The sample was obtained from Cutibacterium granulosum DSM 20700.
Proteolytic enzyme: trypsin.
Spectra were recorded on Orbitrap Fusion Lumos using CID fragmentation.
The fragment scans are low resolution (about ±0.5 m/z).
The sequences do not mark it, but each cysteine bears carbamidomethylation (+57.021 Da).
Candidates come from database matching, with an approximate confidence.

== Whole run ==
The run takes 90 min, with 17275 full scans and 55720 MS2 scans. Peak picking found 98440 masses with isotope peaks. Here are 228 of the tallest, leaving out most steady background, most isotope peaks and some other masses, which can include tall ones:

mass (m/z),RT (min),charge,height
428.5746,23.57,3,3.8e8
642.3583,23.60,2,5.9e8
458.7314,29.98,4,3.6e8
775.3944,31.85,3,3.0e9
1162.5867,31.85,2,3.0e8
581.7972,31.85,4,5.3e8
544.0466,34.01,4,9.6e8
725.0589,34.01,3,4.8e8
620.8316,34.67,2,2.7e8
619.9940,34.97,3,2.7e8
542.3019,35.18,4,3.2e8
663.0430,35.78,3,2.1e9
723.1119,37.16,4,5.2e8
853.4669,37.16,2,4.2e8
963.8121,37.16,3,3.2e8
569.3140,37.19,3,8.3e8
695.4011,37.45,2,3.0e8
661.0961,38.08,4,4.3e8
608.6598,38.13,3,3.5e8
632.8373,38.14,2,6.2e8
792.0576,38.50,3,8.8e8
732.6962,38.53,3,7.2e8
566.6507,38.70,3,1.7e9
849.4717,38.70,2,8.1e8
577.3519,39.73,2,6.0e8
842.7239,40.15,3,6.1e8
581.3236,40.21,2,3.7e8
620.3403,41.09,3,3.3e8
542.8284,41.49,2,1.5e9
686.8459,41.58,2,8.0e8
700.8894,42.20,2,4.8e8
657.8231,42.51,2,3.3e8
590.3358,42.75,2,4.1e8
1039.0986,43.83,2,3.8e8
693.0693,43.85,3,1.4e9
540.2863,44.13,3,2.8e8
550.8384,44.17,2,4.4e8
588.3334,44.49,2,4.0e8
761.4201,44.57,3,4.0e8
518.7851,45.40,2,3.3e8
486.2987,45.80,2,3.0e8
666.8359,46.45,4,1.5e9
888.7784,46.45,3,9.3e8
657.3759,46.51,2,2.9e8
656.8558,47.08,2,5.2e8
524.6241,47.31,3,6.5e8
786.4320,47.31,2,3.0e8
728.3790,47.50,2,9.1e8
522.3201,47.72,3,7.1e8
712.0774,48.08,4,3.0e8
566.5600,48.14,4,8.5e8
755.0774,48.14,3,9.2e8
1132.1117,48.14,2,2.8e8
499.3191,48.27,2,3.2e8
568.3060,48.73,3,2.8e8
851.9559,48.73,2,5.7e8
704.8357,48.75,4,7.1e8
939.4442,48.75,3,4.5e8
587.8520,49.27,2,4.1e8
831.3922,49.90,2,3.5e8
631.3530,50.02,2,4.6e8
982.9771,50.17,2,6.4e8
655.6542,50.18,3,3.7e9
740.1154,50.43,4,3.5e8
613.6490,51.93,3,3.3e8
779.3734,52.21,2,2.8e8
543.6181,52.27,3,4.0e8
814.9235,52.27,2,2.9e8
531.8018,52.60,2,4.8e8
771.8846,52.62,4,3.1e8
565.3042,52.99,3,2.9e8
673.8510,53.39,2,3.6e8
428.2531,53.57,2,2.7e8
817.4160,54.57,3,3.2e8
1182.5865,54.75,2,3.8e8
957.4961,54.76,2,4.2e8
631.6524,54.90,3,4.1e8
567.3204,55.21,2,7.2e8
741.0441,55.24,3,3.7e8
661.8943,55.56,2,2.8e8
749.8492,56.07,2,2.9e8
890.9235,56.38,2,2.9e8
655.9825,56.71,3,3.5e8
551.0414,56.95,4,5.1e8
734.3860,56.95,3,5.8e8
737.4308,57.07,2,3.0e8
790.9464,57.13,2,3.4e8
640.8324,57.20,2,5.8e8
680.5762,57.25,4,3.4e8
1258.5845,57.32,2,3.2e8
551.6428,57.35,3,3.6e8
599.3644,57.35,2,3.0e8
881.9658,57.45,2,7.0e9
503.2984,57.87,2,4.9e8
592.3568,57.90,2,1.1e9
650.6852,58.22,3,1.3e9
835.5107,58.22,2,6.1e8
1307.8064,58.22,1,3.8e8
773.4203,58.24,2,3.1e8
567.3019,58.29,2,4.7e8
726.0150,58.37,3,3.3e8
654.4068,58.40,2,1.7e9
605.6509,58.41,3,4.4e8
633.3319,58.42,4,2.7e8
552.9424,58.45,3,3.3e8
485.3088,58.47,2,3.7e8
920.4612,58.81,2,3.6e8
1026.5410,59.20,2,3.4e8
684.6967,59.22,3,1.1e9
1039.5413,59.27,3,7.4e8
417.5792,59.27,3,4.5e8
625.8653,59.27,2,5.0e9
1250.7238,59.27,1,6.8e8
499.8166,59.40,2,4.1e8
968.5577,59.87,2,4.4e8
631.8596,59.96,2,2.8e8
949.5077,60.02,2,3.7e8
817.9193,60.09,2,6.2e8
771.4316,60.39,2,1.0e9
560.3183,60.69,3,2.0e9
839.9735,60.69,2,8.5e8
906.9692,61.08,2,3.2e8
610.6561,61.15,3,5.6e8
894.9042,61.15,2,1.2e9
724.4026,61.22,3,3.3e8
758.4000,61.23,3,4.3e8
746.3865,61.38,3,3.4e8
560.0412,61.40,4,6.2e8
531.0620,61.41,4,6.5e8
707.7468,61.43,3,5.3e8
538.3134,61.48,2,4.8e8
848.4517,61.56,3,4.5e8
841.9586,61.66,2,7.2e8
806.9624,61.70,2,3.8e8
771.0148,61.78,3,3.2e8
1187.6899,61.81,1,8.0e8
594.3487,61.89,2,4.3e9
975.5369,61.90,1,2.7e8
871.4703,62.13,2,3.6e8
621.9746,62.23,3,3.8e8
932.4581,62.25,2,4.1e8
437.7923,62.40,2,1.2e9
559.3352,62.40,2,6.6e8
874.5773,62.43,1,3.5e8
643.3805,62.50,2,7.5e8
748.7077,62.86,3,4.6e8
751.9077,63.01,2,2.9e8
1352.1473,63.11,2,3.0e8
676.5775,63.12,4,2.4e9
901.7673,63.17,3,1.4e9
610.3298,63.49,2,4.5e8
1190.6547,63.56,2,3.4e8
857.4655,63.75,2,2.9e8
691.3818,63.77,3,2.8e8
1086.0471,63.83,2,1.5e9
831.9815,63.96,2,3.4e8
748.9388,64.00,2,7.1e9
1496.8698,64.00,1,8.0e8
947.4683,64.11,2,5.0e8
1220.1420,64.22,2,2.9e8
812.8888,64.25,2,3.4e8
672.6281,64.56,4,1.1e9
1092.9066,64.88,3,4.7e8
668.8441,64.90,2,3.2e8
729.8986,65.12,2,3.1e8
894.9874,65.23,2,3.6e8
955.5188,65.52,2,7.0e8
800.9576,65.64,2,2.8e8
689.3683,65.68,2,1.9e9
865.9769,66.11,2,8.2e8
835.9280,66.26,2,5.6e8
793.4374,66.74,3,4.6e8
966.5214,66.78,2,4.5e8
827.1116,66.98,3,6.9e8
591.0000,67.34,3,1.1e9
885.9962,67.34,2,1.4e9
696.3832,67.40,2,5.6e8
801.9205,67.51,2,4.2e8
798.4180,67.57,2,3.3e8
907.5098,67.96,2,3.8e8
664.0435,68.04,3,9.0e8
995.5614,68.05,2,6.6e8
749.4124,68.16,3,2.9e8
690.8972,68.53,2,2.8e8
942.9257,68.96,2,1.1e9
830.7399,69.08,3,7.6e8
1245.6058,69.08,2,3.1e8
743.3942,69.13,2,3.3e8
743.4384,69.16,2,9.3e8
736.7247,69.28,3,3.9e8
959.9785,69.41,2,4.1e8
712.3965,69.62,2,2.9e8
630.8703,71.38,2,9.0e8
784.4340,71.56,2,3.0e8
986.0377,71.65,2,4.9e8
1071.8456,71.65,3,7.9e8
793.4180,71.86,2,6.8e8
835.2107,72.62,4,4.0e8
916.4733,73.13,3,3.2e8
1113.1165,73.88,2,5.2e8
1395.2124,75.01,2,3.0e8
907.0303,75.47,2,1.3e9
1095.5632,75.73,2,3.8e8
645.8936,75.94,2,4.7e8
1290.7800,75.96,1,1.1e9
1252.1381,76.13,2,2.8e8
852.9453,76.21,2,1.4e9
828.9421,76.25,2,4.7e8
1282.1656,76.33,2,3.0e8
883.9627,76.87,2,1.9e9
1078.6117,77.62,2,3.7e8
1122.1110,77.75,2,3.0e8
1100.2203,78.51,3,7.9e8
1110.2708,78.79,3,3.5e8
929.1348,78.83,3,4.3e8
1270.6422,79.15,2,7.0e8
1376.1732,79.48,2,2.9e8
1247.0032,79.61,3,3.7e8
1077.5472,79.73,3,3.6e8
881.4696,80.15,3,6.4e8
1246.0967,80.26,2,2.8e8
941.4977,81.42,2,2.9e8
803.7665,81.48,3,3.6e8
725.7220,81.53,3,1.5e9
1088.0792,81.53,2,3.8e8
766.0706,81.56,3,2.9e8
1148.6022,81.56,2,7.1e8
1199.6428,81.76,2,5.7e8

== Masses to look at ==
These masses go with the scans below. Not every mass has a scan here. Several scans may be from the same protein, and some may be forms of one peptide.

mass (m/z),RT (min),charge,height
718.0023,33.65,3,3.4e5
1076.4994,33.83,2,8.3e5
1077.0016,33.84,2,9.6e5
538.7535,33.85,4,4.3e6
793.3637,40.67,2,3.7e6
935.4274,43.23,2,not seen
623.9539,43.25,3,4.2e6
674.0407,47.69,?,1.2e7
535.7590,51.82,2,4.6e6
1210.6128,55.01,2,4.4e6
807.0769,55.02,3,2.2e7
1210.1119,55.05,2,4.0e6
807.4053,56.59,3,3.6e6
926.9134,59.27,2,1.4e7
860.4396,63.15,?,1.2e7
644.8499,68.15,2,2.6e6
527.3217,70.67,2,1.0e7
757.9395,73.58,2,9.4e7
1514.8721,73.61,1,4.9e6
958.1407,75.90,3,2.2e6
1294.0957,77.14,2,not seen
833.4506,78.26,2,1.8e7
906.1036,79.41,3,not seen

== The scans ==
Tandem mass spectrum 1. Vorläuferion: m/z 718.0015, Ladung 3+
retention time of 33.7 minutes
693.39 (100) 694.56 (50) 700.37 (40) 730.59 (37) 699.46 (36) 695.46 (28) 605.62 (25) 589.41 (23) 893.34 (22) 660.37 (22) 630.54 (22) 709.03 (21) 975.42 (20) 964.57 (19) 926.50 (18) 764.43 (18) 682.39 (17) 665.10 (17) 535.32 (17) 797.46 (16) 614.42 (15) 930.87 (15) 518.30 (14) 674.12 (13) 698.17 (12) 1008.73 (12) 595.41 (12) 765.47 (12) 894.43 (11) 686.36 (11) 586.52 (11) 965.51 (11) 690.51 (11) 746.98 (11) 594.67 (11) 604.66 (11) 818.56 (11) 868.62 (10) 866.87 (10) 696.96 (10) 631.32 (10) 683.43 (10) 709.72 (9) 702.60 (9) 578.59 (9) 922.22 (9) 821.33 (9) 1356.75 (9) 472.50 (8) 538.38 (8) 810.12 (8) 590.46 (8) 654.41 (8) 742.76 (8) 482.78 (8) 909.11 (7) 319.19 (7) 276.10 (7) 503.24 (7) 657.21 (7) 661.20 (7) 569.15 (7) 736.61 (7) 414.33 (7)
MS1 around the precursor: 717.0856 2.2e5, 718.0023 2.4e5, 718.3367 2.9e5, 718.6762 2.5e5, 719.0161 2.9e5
Likeliest peptide: ESHPHDIQMIAEAPNYSGR, high
Source protein: Inosine-5'-monophosphate dehydrogenase (guaB, U1EX47)
Ions assigned: 319.19 = y3; 482.78 = y9++; 538.38 = b9++; 630.54 = b11++; 693.39 = y6; 694.56 = y6 isotope; 730.59 = b13++; 764.43 = y7; 765.47 = y7 isotope; 893.34 = y8; 894.43 = y8 isotope; 926.50 = b8-H2O; 964.57 = y9; 965.51 = y9 isotope

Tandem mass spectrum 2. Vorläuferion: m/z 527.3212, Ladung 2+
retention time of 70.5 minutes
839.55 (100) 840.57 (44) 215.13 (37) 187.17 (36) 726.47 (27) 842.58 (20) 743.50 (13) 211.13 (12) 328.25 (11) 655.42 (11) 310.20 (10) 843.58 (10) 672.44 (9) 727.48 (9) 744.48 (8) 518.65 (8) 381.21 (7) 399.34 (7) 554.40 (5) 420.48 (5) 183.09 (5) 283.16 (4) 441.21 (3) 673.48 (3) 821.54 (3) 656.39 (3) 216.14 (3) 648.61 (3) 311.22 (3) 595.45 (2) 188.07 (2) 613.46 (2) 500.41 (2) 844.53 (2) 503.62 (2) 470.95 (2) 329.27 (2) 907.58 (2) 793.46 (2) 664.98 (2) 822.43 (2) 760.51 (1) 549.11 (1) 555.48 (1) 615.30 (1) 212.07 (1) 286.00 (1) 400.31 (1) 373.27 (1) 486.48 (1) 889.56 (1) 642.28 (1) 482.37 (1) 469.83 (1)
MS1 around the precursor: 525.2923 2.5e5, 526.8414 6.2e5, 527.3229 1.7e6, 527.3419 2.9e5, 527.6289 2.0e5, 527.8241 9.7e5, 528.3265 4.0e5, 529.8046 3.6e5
Likeliest peptide: TLLATLFFK, very high
Source protein: DNA topoisomerase (ATP-hydrolyzing) (L860_08010, A0A9X5R0W8)
Ions assigned: 187.17 = a2; 215.13 = b2; 310.20 = b3-H2O; 328.25 = b3; 381.21 = b4-H2O; 399.34 = b4; 400.31 = b4 isotope; 420.48 = y7++; 441.21 = y3; 554.40 = y4; 555.48 = y4 isotope; 595.45 = b6-H2O; 613.46 = b6; 655.42 = y5; 656.39 = y5 isotope; 726.47 = y6; 727.48 = y6 isotope; 743.50 = b7-NH3; 744.48 = b7-NH3 isotope; 760.51 = b7; 821.54 = y7-H2O; 822.43 = y7-H2O isotope; 839.55 = y7; 840.57 = y7 isotope; 907.58 = b8

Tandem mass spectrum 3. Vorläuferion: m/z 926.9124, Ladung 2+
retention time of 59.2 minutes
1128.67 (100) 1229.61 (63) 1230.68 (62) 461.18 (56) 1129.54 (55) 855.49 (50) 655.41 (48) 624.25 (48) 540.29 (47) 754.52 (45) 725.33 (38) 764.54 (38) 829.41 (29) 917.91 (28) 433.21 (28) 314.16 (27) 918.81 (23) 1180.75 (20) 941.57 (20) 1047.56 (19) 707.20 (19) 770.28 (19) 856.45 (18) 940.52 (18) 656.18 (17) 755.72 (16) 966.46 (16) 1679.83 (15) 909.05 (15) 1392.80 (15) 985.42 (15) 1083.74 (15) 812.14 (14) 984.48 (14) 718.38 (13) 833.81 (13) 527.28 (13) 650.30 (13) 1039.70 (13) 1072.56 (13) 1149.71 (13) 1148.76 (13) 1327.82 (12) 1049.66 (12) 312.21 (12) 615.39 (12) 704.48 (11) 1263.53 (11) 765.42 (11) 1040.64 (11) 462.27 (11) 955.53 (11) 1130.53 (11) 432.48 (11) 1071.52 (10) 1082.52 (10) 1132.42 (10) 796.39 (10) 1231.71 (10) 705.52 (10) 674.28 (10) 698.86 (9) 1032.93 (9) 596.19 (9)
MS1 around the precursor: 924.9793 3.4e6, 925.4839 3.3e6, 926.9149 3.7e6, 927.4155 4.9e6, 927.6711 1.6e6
Likeliest peptide: (pyro)-QAMFYTGSETVDDLHR, very high
Source protein: Inosine-5'-monophosphate dehydrogenase (guaB, U1EX47)
Ions assigned: 312.21 = y2; 314.16 = b3; 433.21 = a4; 461.18 = b4; 462.27 = b4 isotope; 540.29 = y4; 596.19 = a5; 615.39 = y11++; 624.25 = b5; 655.41 = y5; 725.33 = b6; 754.52 = y6; 855.49 = y7; 856.45 = y7 isotope; 917.91 = precursor-H2O++; 966.46 = y8-H2O; 984.48 = y8; 1071.52 = y9; 1082.52 = b10-NH3; 1128.67 = y10; 1129.54 = y10 isotope; 1229.61 = y11; 1230.68 = y11 isotope; 1392.80 = y12

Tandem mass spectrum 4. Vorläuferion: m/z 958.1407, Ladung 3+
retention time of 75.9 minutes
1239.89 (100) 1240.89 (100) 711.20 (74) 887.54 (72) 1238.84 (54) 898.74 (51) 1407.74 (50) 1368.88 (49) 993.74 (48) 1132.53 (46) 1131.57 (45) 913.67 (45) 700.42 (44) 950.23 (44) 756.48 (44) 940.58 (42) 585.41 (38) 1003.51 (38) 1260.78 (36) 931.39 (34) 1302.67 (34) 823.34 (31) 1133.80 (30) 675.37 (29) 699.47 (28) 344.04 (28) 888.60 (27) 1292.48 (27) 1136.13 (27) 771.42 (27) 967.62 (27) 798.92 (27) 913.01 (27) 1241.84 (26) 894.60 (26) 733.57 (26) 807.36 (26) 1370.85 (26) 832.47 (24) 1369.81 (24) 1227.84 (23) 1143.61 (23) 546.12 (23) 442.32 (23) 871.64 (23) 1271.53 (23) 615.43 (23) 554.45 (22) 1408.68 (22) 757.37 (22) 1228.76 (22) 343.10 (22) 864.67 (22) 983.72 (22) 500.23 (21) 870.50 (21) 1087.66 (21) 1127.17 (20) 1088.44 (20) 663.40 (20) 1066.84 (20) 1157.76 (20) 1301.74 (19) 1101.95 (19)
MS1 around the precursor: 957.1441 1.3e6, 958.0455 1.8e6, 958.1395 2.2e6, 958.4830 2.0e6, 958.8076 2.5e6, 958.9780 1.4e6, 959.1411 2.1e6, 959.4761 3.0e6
Likeliest peptide: RITVDDVVEAEHTFEMLMGQEVAPR, very high
Source protein: DNA topoisomerase (ATP-hydrolyzing) (L860_08010, A0A9X5R0W8)
Ions assigned: 442.32 = y4; 585.41 = b5; 699.47 = y6; 700.42 = b6; 733.57 = b13++; 756.48 = y7; 757.37 = y7 isotope; 807.36 = b14++; 823.34 = y14++; 870.50 = y8-NH3; 871.64 = b15++; 887.54 = y8; 888.60 = y8 isotope; 993.74 = b17++; 1131.57 = y10; 1227.84 = b11; 1228.76 = b11 isotope; 1260.78 = y11; 1407.74 = y12; 1408.68 = y12 isotope

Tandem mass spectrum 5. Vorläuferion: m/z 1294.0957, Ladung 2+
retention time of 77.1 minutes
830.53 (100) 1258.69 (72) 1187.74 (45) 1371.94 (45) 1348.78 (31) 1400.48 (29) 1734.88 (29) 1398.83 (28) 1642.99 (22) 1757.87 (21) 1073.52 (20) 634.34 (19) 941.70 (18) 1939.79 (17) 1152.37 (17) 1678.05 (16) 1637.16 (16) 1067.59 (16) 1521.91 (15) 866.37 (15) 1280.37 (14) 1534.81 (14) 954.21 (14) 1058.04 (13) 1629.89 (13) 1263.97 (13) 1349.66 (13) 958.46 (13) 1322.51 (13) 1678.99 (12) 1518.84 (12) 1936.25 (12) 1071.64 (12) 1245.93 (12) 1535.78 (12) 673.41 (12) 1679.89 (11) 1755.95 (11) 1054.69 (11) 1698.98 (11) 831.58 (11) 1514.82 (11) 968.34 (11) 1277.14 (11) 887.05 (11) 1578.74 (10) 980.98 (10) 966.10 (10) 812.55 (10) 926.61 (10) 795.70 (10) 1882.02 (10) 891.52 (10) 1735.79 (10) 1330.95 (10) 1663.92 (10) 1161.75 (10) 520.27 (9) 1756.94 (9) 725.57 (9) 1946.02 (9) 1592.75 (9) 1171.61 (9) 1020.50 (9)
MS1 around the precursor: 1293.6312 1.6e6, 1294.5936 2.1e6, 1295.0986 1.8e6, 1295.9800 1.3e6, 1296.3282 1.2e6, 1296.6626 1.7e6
Likeliest peptide: FDGGISEFAEYLANDQPVNDVMR, very high
Source protein: DNA topoisomerase (ATP-hydrolyzing) (L860_08010, A0A9X5R0W8)
Ions assigned: 520.27 = y4; 634.34 = y5; 812.55 = y7-H2O; 830.53 = y7; 831.58 = y7 isotope; 958.46 = y8; 1073.52 = y9; 1187.74 = y10; 1258.69 = y11; 1371.94 = y12; 1514.82 = b14; 1534.81 = y13; 1535.78 = y13 isotope; 1629.89 = b15; 1663.92 = y14; 1734.88 = y15; 1735.79 = y15 isotope; 1757.87 = b16; 1882.02 = y16

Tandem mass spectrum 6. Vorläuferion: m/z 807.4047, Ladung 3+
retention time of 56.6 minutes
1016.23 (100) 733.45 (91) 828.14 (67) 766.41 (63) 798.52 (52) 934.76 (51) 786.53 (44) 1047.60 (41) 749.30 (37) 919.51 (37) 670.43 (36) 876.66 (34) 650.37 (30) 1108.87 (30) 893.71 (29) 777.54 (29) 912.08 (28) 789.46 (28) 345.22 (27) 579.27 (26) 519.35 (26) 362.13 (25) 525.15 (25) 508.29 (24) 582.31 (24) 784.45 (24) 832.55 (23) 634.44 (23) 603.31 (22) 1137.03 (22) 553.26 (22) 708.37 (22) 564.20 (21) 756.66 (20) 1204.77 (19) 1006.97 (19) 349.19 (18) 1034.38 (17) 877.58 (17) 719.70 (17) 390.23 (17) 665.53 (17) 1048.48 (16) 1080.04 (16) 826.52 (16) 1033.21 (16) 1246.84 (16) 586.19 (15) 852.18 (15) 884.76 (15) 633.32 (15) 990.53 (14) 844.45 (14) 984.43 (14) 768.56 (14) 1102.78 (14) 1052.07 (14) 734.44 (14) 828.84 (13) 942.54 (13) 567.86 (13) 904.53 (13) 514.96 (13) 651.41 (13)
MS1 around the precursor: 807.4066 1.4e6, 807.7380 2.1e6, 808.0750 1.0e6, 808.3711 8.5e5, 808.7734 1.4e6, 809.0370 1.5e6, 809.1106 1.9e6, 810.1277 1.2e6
Likeliest peptide: FGGGAYNVSGGLHGVGASVVN(deam)AVSSR, very high
Source protein: DNA topoisomerase (ATP-hydrolyzing) (L860_08010, A0A9X5R0W8)
Ions assigned: 349.19 = y3; 390.23 = b5; 519.35 = y5; 553.26 = b6; 634.44 = y6; 733.45 = y7; 734.44 = y7 isotope; 766.41 = b8; 784.45 = y17++; 828.14 = y18++; 832.55 = y8; 844.45 = b19++; 919.51 = y9; 934.76 = y20++; 942.54 = b21-H2O++; 990.53 = y10; 1016.23 = y21++; 1047.60 = y11; 1048.48 = y11 isotope; 1080.04 = b24++ or y23++; 1108.87 = y24++; 1137.03 = y25++

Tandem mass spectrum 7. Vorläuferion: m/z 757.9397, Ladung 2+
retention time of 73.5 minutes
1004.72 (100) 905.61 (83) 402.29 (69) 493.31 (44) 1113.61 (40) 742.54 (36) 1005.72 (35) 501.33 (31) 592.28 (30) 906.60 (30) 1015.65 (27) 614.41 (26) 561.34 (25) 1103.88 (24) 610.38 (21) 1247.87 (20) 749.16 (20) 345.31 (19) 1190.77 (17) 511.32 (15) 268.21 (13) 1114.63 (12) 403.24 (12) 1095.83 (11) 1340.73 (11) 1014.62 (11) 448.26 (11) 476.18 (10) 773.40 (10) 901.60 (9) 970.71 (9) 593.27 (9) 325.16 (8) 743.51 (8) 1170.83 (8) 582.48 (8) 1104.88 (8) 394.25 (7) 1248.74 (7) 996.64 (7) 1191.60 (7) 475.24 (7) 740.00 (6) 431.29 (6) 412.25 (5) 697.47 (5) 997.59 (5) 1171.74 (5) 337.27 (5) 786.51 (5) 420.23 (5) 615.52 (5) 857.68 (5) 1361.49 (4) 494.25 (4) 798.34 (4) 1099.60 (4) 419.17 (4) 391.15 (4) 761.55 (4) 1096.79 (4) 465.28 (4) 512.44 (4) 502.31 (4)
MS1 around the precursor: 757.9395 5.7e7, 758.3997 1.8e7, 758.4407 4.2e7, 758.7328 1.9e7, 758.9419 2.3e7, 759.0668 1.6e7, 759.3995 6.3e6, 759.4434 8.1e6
Likeliest peptide: GPLGSVVYQLVGGLR, very high
Source protein: Inosine-5'-monophosphate dehydrogenase (guaB, U1EX47)
Ions assigned: 268.21 = b3; 325.16 = b4; 345.31 = y3; 394.25 = b5-H2O; 402.29 = y4; 403.24 = y4 isotope; 412.25 = b5; 493.31 = b6-H2O; 494.25 = b6-H2O isotope; 501.33 = y5; 502.31 = y5 isotope; 511.32 = b6; 512.44 = b6 isotope; 582.48 = a7; 610.38 = b7; 614.41 = y6; 615.52 = y6 isotope; 742.54 = y7; 743.51 = y7 isotope; 749.16 = precursor-H2O++; 773.40 = b8; 901.60 = b9; 905.61 = y8; 906.60 = y8 isotope; 996.64 = b10-H2O; 1004.72 = y9; 1005.72 = y9 isotope; 1014.62 = b10; 1103.88 = y10; 1104.88 = y10 isotope; 1113.61 = b11; 1114.63 = b11 isotope; 1170.83 = b12; 1171.74 = b12 isotope; 1190.77 = y11; 1191.60 = y11 isotope; 1247.87 = y12; 1248.74 = y12 isotope; 1340.73 = b14

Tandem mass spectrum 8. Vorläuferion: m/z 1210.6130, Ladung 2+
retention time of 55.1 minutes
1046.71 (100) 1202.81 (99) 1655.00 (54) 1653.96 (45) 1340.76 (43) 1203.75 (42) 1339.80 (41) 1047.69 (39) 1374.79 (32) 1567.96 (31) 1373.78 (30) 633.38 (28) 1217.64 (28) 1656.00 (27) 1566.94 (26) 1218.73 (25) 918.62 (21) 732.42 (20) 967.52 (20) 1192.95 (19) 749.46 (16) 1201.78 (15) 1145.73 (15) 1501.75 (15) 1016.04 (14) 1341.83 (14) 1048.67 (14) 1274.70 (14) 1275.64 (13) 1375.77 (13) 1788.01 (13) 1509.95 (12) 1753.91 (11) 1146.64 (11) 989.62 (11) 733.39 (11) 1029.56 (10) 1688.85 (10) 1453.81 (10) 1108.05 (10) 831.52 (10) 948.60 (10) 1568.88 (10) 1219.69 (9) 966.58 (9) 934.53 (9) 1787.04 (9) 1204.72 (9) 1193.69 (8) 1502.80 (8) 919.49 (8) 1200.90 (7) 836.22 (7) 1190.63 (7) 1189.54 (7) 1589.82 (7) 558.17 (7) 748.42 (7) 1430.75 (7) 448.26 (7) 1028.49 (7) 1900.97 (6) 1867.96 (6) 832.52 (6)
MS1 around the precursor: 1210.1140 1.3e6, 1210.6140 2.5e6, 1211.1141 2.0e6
Likeliest peptide: FGGGAYNVSGGLHGVGASVVNAVSSR via the M+1 peak, high; alternatively FGGGAYN(deam)VSGGLHGVGASVVNAVSSR, very low
Source protein: DNA topoisomerase (ATP-hydrolyzing) (L860_08010, A0A9X5R0W8)
Ions assigned under the best match: 448.26 = y4; 633.38 = y6; 732.42 = y7; 733.39 = y7 isotope; 748.42 = b8-H2O; 749.46 = b8-NH3; 831.52 = y8; 832.52 = y8 isotope; 918.62 = y9; 919.49 = y9 isotope; 967.52 = b11; 989.62 = y10; 1029.56 = y11-NH3; 1046.71 = y11; 1047.69 = y11 isotope; 1145.73 = y12; 1146.64 = y12 isotope; 1202.81 = y13; 1203.75 = y13 isotope; 1217.64 = b13; 1218.73 = b13 isotope; 1274.70 = b14; 1275.64 = b14 isotope; 1339.80 = y14; 1340.76 = y14 isotope; 1373.78 = b15; 1374.79 = b15 isotope; 1430.75 = b16; 1501.75 = b17; 1502.80 = b17 isotope; 1509.95 = y16; 1566.94 = y17; 1567.96 = y17 isotope; 1653.96 = y18; 1655.00 = y18 isotope; 1787.04 = b20; 1900.97 = b21

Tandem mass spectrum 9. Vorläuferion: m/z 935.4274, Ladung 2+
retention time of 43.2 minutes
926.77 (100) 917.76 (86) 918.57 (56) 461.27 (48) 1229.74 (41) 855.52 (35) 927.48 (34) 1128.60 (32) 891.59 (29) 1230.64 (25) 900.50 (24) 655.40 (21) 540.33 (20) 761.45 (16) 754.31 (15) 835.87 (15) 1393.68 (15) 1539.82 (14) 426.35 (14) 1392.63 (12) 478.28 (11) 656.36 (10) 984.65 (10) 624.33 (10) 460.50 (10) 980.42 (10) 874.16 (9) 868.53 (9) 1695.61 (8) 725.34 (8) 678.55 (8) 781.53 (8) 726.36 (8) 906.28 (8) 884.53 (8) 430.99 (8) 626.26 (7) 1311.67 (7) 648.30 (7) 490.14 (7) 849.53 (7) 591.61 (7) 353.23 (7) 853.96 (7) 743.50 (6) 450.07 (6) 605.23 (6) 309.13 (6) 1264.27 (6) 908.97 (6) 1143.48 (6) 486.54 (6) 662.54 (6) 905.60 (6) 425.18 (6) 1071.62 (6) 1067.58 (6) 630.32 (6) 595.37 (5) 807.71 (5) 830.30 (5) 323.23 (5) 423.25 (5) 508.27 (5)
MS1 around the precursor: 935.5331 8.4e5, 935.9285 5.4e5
Against scan 3, the neutral mass is about 17.03 Da heavier. The peaks in common include scan 3's y5, y6, y7, y8, y9, y10, y11 and y12. Shifted by that mass: that scan's b4 to 478.28.
Likeliest peptide: QAMFYTGSETVDDLHR, very high
Source protein: Inosine-5'-monophosphate dehydrogenase (guaB, U1EX47)
Ions assigned: 461.27 = b4-NH3; 478.28 = b4; 540.33 = y4; 624.33 = b5-NH3; 655.40 = y5; 656.36 = y5 isotope; 725.34 = b6-NH3; 754.31 = y6; 761.45 = y13-H2O++; 781.53 = b7-H2O; 835.87 = y14++; 855.52 = y7; 868.53 = b8-H2O; 926.77 = precursor-H2O++; 984.65 = y8; 1071.62 = y9; 1128.60 = y10; 1229.74 = y11; 1230.64 = y11 isotope; 1392.63 = y12; 1539.82 = y13

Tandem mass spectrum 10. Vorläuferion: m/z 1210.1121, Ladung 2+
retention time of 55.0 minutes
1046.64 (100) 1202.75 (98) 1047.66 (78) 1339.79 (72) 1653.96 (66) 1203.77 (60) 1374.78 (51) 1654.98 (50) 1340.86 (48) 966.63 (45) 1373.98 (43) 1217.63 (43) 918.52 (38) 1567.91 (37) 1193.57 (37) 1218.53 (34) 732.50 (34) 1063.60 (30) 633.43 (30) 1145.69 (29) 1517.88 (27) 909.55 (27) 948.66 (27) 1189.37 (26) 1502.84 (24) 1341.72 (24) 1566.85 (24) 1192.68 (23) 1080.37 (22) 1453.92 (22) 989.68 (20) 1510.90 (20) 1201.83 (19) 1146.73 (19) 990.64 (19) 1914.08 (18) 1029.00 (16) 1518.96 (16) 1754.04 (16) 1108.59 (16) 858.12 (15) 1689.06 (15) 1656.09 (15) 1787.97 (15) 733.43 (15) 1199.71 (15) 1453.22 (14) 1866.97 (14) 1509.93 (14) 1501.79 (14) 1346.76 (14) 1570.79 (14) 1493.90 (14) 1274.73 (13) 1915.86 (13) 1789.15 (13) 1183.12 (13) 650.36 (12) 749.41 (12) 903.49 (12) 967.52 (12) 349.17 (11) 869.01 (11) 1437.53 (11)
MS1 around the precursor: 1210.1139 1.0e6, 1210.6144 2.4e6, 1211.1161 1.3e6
Likeliest peptide: FGGGAYNVSGGLHGVGASVVNAVSSR, very high
Source protein: DNA topoisomerase (ATP-hydrolyzing) (L860_08010, A0A9X5R0W8)
Ions assigned: 349.17 = y3; 633.43 = y6; 650.36 = b7-NH3; 732.50 = y7; 733.43 = y7 isotope; 749.41 = b8-NH3; 918.52 = y9; 967.52 = b11; 989.68 = y10; 1046.64 = y11; 1047.66 = y11 isotope; 1063.60 = b12-NH3; 1145.69 = y12; 1146.73 = y12 isotope; 1199.71 = b13-H2O; 1202.75 = y13; 1203.77 = y13 isotope; 1217.63 = b13; 1218.53 = b13 isotope; 1274.73 = b14; 1339.79 = y14; 1340.86 = y14 isotope; 1501.79 = b17; 1509.93 = y16; 1566.85 = y17; 1570.79 = b18-H2O; 1653.96 = y18; 1654.98 = y18 isotope; 1866.97 = y20

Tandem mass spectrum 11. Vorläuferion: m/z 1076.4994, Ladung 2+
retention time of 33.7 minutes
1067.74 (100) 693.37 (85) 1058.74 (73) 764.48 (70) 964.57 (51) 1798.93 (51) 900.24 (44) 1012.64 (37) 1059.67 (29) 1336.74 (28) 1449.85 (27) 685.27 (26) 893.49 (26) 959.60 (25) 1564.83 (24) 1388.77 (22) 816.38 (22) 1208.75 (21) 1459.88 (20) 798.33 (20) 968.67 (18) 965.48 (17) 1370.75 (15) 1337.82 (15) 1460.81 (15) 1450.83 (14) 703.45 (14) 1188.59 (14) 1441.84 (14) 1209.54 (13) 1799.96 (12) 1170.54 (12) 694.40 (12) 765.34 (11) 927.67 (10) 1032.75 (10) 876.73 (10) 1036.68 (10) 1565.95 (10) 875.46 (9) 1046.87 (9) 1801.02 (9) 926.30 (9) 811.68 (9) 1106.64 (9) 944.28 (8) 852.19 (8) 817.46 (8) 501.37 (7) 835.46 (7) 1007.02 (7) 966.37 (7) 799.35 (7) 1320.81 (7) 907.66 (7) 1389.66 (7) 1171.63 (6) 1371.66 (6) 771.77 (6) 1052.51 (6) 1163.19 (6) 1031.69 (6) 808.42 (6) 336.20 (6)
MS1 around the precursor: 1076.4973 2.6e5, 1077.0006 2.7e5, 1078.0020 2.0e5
Same neutral mass as scan 1, at another charge and at about the same time. Shared peaks include scan 1's y6, y7, y8 and y9.
Likeliest peptide: ESHPHDIQMIAEAPNYSGR, very high
Source protein: Inosine-5'-monophosphate dehydrogenase (guaB, U1EX47)
Ions assigned: 336.20 = b3-H2O; 685.27 = b6-H2O; 693.37 = y6; 694.40 = y6 isotope; 703.45 = b6; 764.48 = y7; 765.34 = y7 isotope; 798.33 = b7-H2O; 799.35 = b7-H2O isotope; 816.38 = b7; 817.46 = b7 isotope; 875.46 = y8-H2O; 893.49 = y8; 900.24 = y16++; 959.60 = y17-H2O++; 964.57 = y9; 965.48 = y9 isotope; 968.67 = y17++; 1067.74 = precursor-H2O++; 1170.54 = b10-H2O; 1188.59 = b10; 1208.75 = y11; 1336.74 = y12; 1337.82 = y12 isotope; 1370.75 = b12-H2O; 1388.77 = b12; 1389.66 = b12 isotope; 1441.84 = b13-H2O; 1449.85 = y13; 1450.83 = y13 isotope; 1459.88 = b13; 1460.81 = b13 isotope; 1564.83 = y14; 1565.95 = y14 isotope; 1798.93 = y16; 1799.96 = y16 isotope

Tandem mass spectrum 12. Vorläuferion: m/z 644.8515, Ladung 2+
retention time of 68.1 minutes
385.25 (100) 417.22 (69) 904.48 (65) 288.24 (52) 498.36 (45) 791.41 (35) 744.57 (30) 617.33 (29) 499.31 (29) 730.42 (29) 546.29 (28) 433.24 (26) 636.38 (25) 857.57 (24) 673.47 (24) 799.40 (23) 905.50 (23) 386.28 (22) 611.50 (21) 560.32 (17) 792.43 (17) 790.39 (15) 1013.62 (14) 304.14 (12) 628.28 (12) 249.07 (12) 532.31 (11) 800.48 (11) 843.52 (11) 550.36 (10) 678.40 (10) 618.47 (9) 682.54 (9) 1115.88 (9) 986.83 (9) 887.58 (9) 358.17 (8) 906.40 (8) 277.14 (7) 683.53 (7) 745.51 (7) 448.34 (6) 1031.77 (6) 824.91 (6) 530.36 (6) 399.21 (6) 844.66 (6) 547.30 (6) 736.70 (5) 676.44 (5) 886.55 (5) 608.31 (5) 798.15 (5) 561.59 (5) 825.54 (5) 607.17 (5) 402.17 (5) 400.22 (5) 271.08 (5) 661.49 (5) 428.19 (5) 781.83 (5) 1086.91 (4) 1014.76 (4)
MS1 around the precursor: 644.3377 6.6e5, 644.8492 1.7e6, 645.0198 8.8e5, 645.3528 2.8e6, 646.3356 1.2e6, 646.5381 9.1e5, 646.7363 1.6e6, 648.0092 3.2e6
Likeliest peptide: DSEFQALLPIR, very high
Source protein: DNA topoisomerase (ATP-hydrolyzing) (L860_08010, A0A9X5R0W8)
Ions assigned: 288.24 = y2; 304.14 = a3; 385.25 = y3; 386.28 = y3 isotope; 498.36 = y4; 607.17 = b5; 611.50 = y5; 678.40 = b6; 682.54 = y6; 791.41 = b7; 792.43 = b7 isotope; 886.55 = b8-H2O; 904.48 = b8; 905.50 = b8 isotope

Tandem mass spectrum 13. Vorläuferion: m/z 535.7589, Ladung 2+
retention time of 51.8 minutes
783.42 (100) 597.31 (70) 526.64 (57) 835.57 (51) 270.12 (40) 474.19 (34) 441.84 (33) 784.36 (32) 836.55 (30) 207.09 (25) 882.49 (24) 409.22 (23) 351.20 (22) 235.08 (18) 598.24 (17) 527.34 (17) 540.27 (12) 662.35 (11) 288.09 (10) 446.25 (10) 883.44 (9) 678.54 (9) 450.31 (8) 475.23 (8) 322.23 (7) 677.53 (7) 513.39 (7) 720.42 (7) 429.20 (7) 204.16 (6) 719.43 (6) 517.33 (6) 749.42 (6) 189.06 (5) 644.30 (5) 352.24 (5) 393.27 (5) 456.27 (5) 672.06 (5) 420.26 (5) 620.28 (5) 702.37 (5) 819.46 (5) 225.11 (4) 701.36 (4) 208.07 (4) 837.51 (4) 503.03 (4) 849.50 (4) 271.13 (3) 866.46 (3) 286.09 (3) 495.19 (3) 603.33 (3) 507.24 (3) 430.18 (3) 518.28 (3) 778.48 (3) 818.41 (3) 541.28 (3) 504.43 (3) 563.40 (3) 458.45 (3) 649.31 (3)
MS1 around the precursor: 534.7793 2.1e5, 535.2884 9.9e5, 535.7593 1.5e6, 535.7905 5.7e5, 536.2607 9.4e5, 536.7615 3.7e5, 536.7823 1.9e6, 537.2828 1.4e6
Likeliest peptide: STVWGMSFR, very high
Source protein: DNA topoisomerase (ATP-hydrolyzing) (L860_08010, A0A9X5R0W8)
Ions assigned: 189.06 = b2; 270.12 = b3-H2O; 288.09 = b3; 322.23 = y2; 409.22 = y3; 441.84 = y7++; 446.25 = a4; 456.27 = b4-H2O; 474.19 = b4; 475.23 = b4 isotope; 526.64 = precursor-H2O++; 540.27 = y4; 541.28 = y4 isotope; 597.31 = y5; 598.24 = y5 isotope; 644.30 = b6-H2O; 662.35 = b6; 749.42 = b7; 783.42 = y6; 784.36 = y6 isotope; 882.49 = y7; 883.44 = y7 isotope

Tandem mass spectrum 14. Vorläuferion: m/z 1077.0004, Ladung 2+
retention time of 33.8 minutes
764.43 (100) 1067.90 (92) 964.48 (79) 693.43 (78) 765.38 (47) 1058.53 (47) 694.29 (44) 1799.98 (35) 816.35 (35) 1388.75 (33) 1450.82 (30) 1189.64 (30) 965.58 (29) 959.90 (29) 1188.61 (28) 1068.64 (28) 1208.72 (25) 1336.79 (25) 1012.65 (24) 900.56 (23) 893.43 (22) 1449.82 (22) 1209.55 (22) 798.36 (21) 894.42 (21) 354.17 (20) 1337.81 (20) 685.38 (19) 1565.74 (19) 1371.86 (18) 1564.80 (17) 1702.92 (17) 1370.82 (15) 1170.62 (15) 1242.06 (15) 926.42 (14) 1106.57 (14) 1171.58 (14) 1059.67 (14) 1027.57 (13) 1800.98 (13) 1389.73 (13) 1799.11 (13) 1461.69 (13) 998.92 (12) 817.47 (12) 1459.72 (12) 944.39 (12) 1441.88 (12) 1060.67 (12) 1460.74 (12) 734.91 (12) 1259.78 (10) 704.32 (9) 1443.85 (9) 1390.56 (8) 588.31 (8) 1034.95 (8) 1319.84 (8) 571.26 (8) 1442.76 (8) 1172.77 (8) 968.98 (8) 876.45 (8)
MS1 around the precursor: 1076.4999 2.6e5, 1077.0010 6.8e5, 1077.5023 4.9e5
Relative to scan 11, the neutral mass is about 1.00 Da heavier. Recurring here: that scan's b7, b10, b12, b13, y16++ and y17++.
Likeliest peptide: ESHPHDIQMIAEAPN(deam)YSGR, low; alternatively ESHPHDIQMIAEAPNYSGR via the M+1 peak, very low
Source protein: Inosine-5'-monophosphate dehydrogenase (guaB, U1EX47)
Ions assigned under the best match: 354.17 = b3; 571.26 = b5-NH3; 588.31 = b5; 685.38 = b6-H2O; 798.36 = b7-H2O; 816.35 = b7; 817.47 = b7 isotope; 876.45 = y8-H2O; 900.56 = y16++; 926.42 = b8-H2O; 944.39 = b8; 968.98 = y17++; 1012.65 = y18++; 1058.53 = b9-NH3; 1059.67 = b9-NH3 isotope; 1067.90 = precursor-H2O++; 1170.62 = b10-H2O; 1188.61 = b10; 1259.78 = b11; 1388.75 = b12; 1389.73 = b12 isotope; 1450.82 = y13; 1459.72 = b13; 1460.74 = b13 isotope; 1565.74 = y14; 1702.92 = y15; 1799.98 = y16; 1800.98 = y16 isotope

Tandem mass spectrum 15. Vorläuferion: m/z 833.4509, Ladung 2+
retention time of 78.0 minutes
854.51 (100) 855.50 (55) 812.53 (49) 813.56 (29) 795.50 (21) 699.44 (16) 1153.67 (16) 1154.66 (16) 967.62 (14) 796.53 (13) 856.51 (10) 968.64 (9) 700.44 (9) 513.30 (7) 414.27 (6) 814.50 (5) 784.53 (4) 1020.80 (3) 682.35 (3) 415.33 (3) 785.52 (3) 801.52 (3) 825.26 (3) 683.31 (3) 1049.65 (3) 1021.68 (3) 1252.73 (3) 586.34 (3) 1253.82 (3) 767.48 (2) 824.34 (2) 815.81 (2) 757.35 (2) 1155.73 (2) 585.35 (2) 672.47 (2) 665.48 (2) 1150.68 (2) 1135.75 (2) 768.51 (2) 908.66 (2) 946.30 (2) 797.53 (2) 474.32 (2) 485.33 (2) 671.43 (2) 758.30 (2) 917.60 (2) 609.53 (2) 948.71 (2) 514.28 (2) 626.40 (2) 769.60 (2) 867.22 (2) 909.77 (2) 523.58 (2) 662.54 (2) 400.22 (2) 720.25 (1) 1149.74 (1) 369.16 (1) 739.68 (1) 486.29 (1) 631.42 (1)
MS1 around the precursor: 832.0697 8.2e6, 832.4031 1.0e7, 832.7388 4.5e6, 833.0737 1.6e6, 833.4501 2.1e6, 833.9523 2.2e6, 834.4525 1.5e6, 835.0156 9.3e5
Likeliest peptide: INWVWLPPWGLER, very high
Source protein: PaaD-like protein involved in Fe-S cluster assembly (H641_00282, U1GK57)
Ions assigned: 414.27 = b3; 474.32 = y4; 513.30 = b4; 514.28 = b4 isotope; 682.35 = b5-NH3; 699.44 = b5; 700.44 = b5 isotope; 757.35 = y6; 784.53 = a6; 795.50 = b6-NH3; 796.53 = b6-NH3 isotope; 812.53 = b6; 813.56 = b6 isotope; 854.51 = y7; 855.50 = y7 isotope; 967.62 = y8; 968.64 = y8 isotope; 1135.75 = y9-H2O; 1153.67 = y9; 1252.73 = y10; 1253.82 = y10 isotope

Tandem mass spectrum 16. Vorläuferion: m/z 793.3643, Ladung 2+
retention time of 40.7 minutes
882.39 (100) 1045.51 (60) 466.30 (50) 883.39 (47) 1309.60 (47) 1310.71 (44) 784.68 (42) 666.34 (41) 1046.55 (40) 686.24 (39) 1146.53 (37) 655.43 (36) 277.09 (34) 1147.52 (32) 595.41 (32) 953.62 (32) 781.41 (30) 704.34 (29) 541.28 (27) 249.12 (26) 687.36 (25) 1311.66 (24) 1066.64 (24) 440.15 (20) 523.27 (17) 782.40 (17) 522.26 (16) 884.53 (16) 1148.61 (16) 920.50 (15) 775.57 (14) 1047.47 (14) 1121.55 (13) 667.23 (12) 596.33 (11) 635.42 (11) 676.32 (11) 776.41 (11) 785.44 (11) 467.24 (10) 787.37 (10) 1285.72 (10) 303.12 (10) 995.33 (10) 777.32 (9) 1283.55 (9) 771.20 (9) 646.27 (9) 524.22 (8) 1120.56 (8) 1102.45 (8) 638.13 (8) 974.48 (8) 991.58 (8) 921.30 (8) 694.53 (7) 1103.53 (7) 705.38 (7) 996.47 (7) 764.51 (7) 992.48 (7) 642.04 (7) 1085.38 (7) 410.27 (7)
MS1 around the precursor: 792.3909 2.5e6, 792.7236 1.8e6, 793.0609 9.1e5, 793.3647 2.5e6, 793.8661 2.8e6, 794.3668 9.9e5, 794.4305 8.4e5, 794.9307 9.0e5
Likeliest peptide: YIYTYTDAEYQR, very high
Source protein: DNA topoisomerase (ATP-hydrolyzing) (L860_08010, A0A9X5R0W8)
Ions assigned: 249.12 = a2; 277.09 = b2; 303.12 = y2; 440.15 = b3; 466.30 = y3; 467.24 = y3 isotope; 523.27 = b4-H2O; 541.28 = b4; 595.41 = y4; 596.33 = y4 isotope; 646.27 = y10-H2O++; 655.43 = y10++; 666.34 = y5; 667.23 = y5 isotope; 676.32 = a5; 704.34 = b5; 705.38 = b5 isotope; 781.41 = y6; 782.40 = y6 isotope; 784.68 = precursor-H2O++; 787.37 = b6-H2O; 882.39 = y7; 883.39 = y7 isotope; 920.50 = b7; 921.30 = b7 isotope; 974.48 = b8-NH3; 991.58 = b8; 1045.51 = y8; 1046.55 = y8 isotope; 1102.45 = b9-H2O; 1120.56 = b9; 1146.53 = y9; 1147.52 = y9 isotope; 1283.55 = b10; 1309.60 = y10; 1310.71 = y10 isotope

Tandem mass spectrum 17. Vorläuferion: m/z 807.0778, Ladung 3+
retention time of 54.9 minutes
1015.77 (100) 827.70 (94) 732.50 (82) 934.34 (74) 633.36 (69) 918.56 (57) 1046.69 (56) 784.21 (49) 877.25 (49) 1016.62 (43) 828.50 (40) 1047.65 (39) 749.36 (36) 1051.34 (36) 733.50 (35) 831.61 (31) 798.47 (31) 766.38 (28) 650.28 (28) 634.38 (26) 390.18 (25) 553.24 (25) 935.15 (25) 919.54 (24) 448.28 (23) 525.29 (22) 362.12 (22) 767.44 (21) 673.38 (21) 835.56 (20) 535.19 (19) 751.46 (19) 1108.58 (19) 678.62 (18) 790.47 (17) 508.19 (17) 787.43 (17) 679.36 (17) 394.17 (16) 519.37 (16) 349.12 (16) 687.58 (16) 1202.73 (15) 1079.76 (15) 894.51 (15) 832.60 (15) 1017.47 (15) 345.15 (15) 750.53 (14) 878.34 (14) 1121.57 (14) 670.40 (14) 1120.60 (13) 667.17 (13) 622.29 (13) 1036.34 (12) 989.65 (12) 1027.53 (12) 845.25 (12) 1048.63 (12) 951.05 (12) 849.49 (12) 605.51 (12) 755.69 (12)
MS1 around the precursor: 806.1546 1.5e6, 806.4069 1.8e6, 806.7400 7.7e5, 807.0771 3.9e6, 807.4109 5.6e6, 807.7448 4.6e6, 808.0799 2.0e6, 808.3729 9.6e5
Same neutral mass as scan 10, in a different charge state and at about the same time. Recurring here: scan 10's y3, y6, y7, y9, y10, y11 and y13.
Likeliest peptide: FGGGAYNVSGGLHGVGASVVNAVSSR, very high
Source protein: DNA topoisomerase (ATP-hydrolyzing) (L860_08010, A0A9X5R0W8)
Ions assigned: 349.12 = y3; 390.18 = b5; 448.28 = y4; 519.37 = y5; 525.29 = a6; 553.24 = b6; 633.36 = y6; 634.38 = y6 isotope; 650.28 = b7-NH3; 670.40 = y14++; 687.58 = b15++; 732.50 = y7; 733.50 = y7 isotope; 749.36 = b8-NH3; 750.53 = b8-NH3 isotope; 751.46 = b17++; 755.69 = y16++; 766.38 = b8; 784.21 = y17++; 827.70 = y18++; 831.61 = y8; 832.60 = y8 isotope; 835.56 = b19-H2O++; 877.25 = y19++; 918.56 = y9; 919.54 = y9 isotope; 934.34 = y20++; 951.05 = b21++; 989.65 = y10; 1015.77 = y21++; 1036.34 = b23++; 1046.69 = y11; 1047.65 = y11 isotope; 1051.34 = y22++; 1079.76 = y23++ or b24++; 1202.73 = y13

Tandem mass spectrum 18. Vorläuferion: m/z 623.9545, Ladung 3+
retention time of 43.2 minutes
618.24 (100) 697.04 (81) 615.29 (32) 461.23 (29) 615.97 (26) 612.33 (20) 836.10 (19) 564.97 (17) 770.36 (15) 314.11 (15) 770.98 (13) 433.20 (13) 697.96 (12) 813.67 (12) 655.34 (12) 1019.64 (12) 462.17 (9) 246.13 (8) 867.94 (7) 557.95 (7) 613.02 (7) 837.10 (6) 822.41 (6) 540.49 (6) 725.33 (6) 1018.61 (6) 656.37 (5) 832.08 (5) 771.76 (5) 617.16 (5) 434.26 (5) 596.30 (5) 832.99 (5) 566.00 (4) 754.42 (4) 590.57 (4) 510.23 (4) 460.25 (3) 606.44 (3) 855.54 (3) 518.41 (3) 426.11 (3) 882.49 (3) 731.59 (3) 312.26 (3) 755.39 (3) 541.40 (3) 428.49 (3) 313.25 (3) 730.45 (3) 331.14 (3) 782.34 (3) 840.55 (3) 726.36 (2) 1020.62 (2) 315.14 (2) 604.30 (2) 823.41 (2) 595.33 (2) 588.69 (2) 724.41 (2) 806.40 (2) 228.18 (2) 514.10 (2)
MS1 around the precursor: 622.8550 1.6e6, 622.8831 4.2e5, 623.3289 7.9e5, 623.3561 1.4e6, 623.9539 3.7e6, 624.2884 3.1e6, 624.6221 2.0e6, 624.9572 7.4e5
Same neutral mass as scan 9, in a different charge state and at about the same time. Recurring here: that scan's y5, y6, y7 and y14++.
Likeliest peptide: QAMFYTGSETVDDLHR, very high
Source protein: Inosine-5'-monophosphate dehydrogenase (guaB, U1EX47)
Ions assigned: 312.26 = y2; 314.11 = b3-NH3; 331.14 = b3; 460.25 = b4-H2O; 461.23 = b4-NH3; 462.17 = b4-NH3 isotope; 564.97 = y10++; 615.29 = y11++; 618.24 = precursor-H2O+++; 655.34 = y5; 656.37 = y5 isotope; 697.04 = y12++; 725.33 = b6-NH3; 726.36 = b6-NH3 isotope; 754.42 = y6; 770.36 = y13++; 782.34 = b7-NH3; 836.10 = y14++; 855.54 = y7

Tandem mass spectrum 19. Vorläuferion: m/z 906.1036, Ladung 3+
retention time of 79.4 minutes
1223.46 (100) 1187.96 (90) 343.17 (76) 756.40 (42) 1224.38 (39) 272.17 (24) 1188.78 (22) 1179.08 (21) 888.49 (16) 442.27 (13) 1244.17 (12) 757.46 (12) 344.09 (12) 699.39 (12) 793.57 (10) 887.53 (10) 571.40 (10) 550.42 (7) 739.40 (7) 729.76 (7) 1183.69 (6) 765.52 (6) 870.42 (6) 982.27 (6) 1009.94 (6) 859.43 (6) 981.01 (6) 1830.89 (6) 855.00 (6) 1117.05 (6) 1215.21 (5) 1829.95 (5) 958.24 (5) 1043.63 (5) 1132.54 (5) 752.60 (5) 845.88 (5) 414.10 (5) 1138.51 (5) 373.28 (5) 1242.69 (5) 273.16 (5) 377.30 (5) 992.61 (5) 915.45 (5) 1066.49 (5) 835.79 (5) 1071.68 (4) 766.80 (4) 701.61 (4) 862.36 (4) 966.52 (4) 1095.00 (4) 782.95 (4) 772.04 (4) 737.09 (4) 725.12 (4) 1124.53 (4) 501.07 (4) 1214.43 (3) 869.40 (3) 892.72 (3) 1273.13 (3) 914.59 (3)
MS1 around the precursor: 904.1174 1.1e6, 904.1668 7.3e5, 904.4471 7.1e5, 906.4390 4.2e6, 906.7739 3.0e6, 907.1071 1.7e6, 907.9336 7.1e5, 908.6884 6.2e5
Against scan 4, the neutral mass is about 156.11 Da lighter. The peaks in common include that scan's y4, y6, y7 and y8. Moved by the same mass, divided by the ion's charge: scan 4's b15++ to 793.57 (b14++ here), b17++ to 915.45 (b16++ here).
Likeliest peptide: ITVDDVVEAEHTFEMLMGQEVAPR, high
Source protein: DNA topoisomerase (ATP-hydrolyzing) (L860_08010, A0A9X5R0W8)
Ions assigned: 272.17 = y2; 343.17 = y3; 442.27 = y4; 571.40 = y5; 699.39 = y6; 739.40 = y7-NH3; 756.40 = y7; 757.46 = y7 isotope; 793.57 = b14++; 869.40 = y8-H2O; 870.42 = y8-NH3; 887.53 = y8; 915.45 = b16++; 981.01 = b17++; 1187.96 = b21++; 1223.46 = b22++; 1829.95 = b16; 1830.89 = b16 isotope

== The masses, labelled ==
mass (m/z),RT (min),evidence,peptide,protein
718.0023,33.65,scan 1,ESHPHDIQMIAEAPNYSGR,guaB
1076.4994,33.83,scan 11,ESHPHDIQMIAEAPNYSGR,guaB
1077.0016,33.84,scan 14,ESHPHDIQMIAEAPN(deam)YSGR (uncertain),guaB
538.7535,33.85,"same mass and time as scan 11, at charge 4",ESHPHDIQMIAEAPNYSGR,guaB
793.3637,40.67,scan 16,YIYTYTDAEYQR,DNA topoisomerase (ATP-hydrolyzing) (A0A9X5R0W8)
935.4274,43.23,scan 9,QAMFYTGSETVDDLHR,guaB
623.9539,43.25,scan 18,QAMFYTGSETVDDLHR,guaB
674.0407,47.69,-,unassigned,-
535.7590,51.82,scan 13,STVWGMSFR,DNA topoisomerase (ATP-hydrolyzing) (A0A9X5R0W8)
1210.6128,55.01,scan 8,FGGGAYNVSGGLHGVGASVVNAVSSR via the M+1 peak,DNA topoisomerase (ATP-hydrolyzing) (A0A9X5R0W8)
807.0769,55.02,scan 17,FGGGAYNVSGGLHGVGASVVNAVSSR,DNA topoisomerase (ATP-hydrolyzing) (A0A9X5R0W8)
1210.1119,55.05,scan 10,FGGGAYNVSGGLHGVGASVVNAVSSR,DNA topoisomerase (ATP-hydrolyzing) (A0A9X5R0W8)
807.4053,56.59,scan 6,FGGGAYNVSGGLHGVGASVVN(deam)AVSSR,DNA topoisomerase (ATP-hydrolyzing) (A0A9X5R0W8)
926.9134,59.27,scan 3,(pyro)-QAMFYTGSETVDDLHR,guaB
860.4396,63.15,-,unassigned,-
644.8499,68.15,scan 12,DSEFQALLPIR,DNA topoisomerase (ATP-hydrolyzing) (A0A9X5R0W8)
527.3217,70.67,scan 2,TLLATLFFK,DNA topoisomerase (ATP-hydrolyzing) (A0A9X5R0W8)
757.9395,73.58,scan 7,GPLGSVVYQLVGGLR,guaB
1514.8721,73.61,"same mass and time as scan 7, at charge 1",GPLGSVVYQLVGGLR,guaB
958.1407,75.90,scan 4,RITVDDVVEAEHTFEMLMGQEVAPR,DNA topoisomerase (ATP-hydrolyzing) (A0A9X5R0W8)
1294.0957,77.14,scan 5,FDGGISEFAEYLANDQPVNDVMR,DNA topoisomerase (ATP-hydrolyzing) (A0A9X5R0W8)
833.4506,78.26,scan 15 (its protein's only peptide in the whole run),INWVWLPPWGLER,PaaD-like protein involved in Fe-S cluster assembly (U1GK57) (rests on one peptide)
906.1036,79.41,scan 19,ITVDDVVEAEHTFEMLMGQEVAPR,DNA topoisomerase (ATP-hydrolyzing) (A0A9X5R0W8)

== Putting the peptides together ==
- Scans 1, 3, 7, 9, 11, 14 and 18: 3 peptides of Inosine-5'-monophosphate dehydrogenase (guaB, U1EX47). These scans cover residues 439-469 and 483-501 of its 501 residues.
- Scans 2, 4, 5, 6, 8, 10, 12, 13, 16, 17 and 19: 8 peptides of DNA topoisomerase (ATP-hydrolyzing) (L860_08010, A0A9X5R0W8). These scans cover residues 123-148, 157-165, 265-287, 506-516, 576-584, 617-628 and 671-695 of its 713 residues.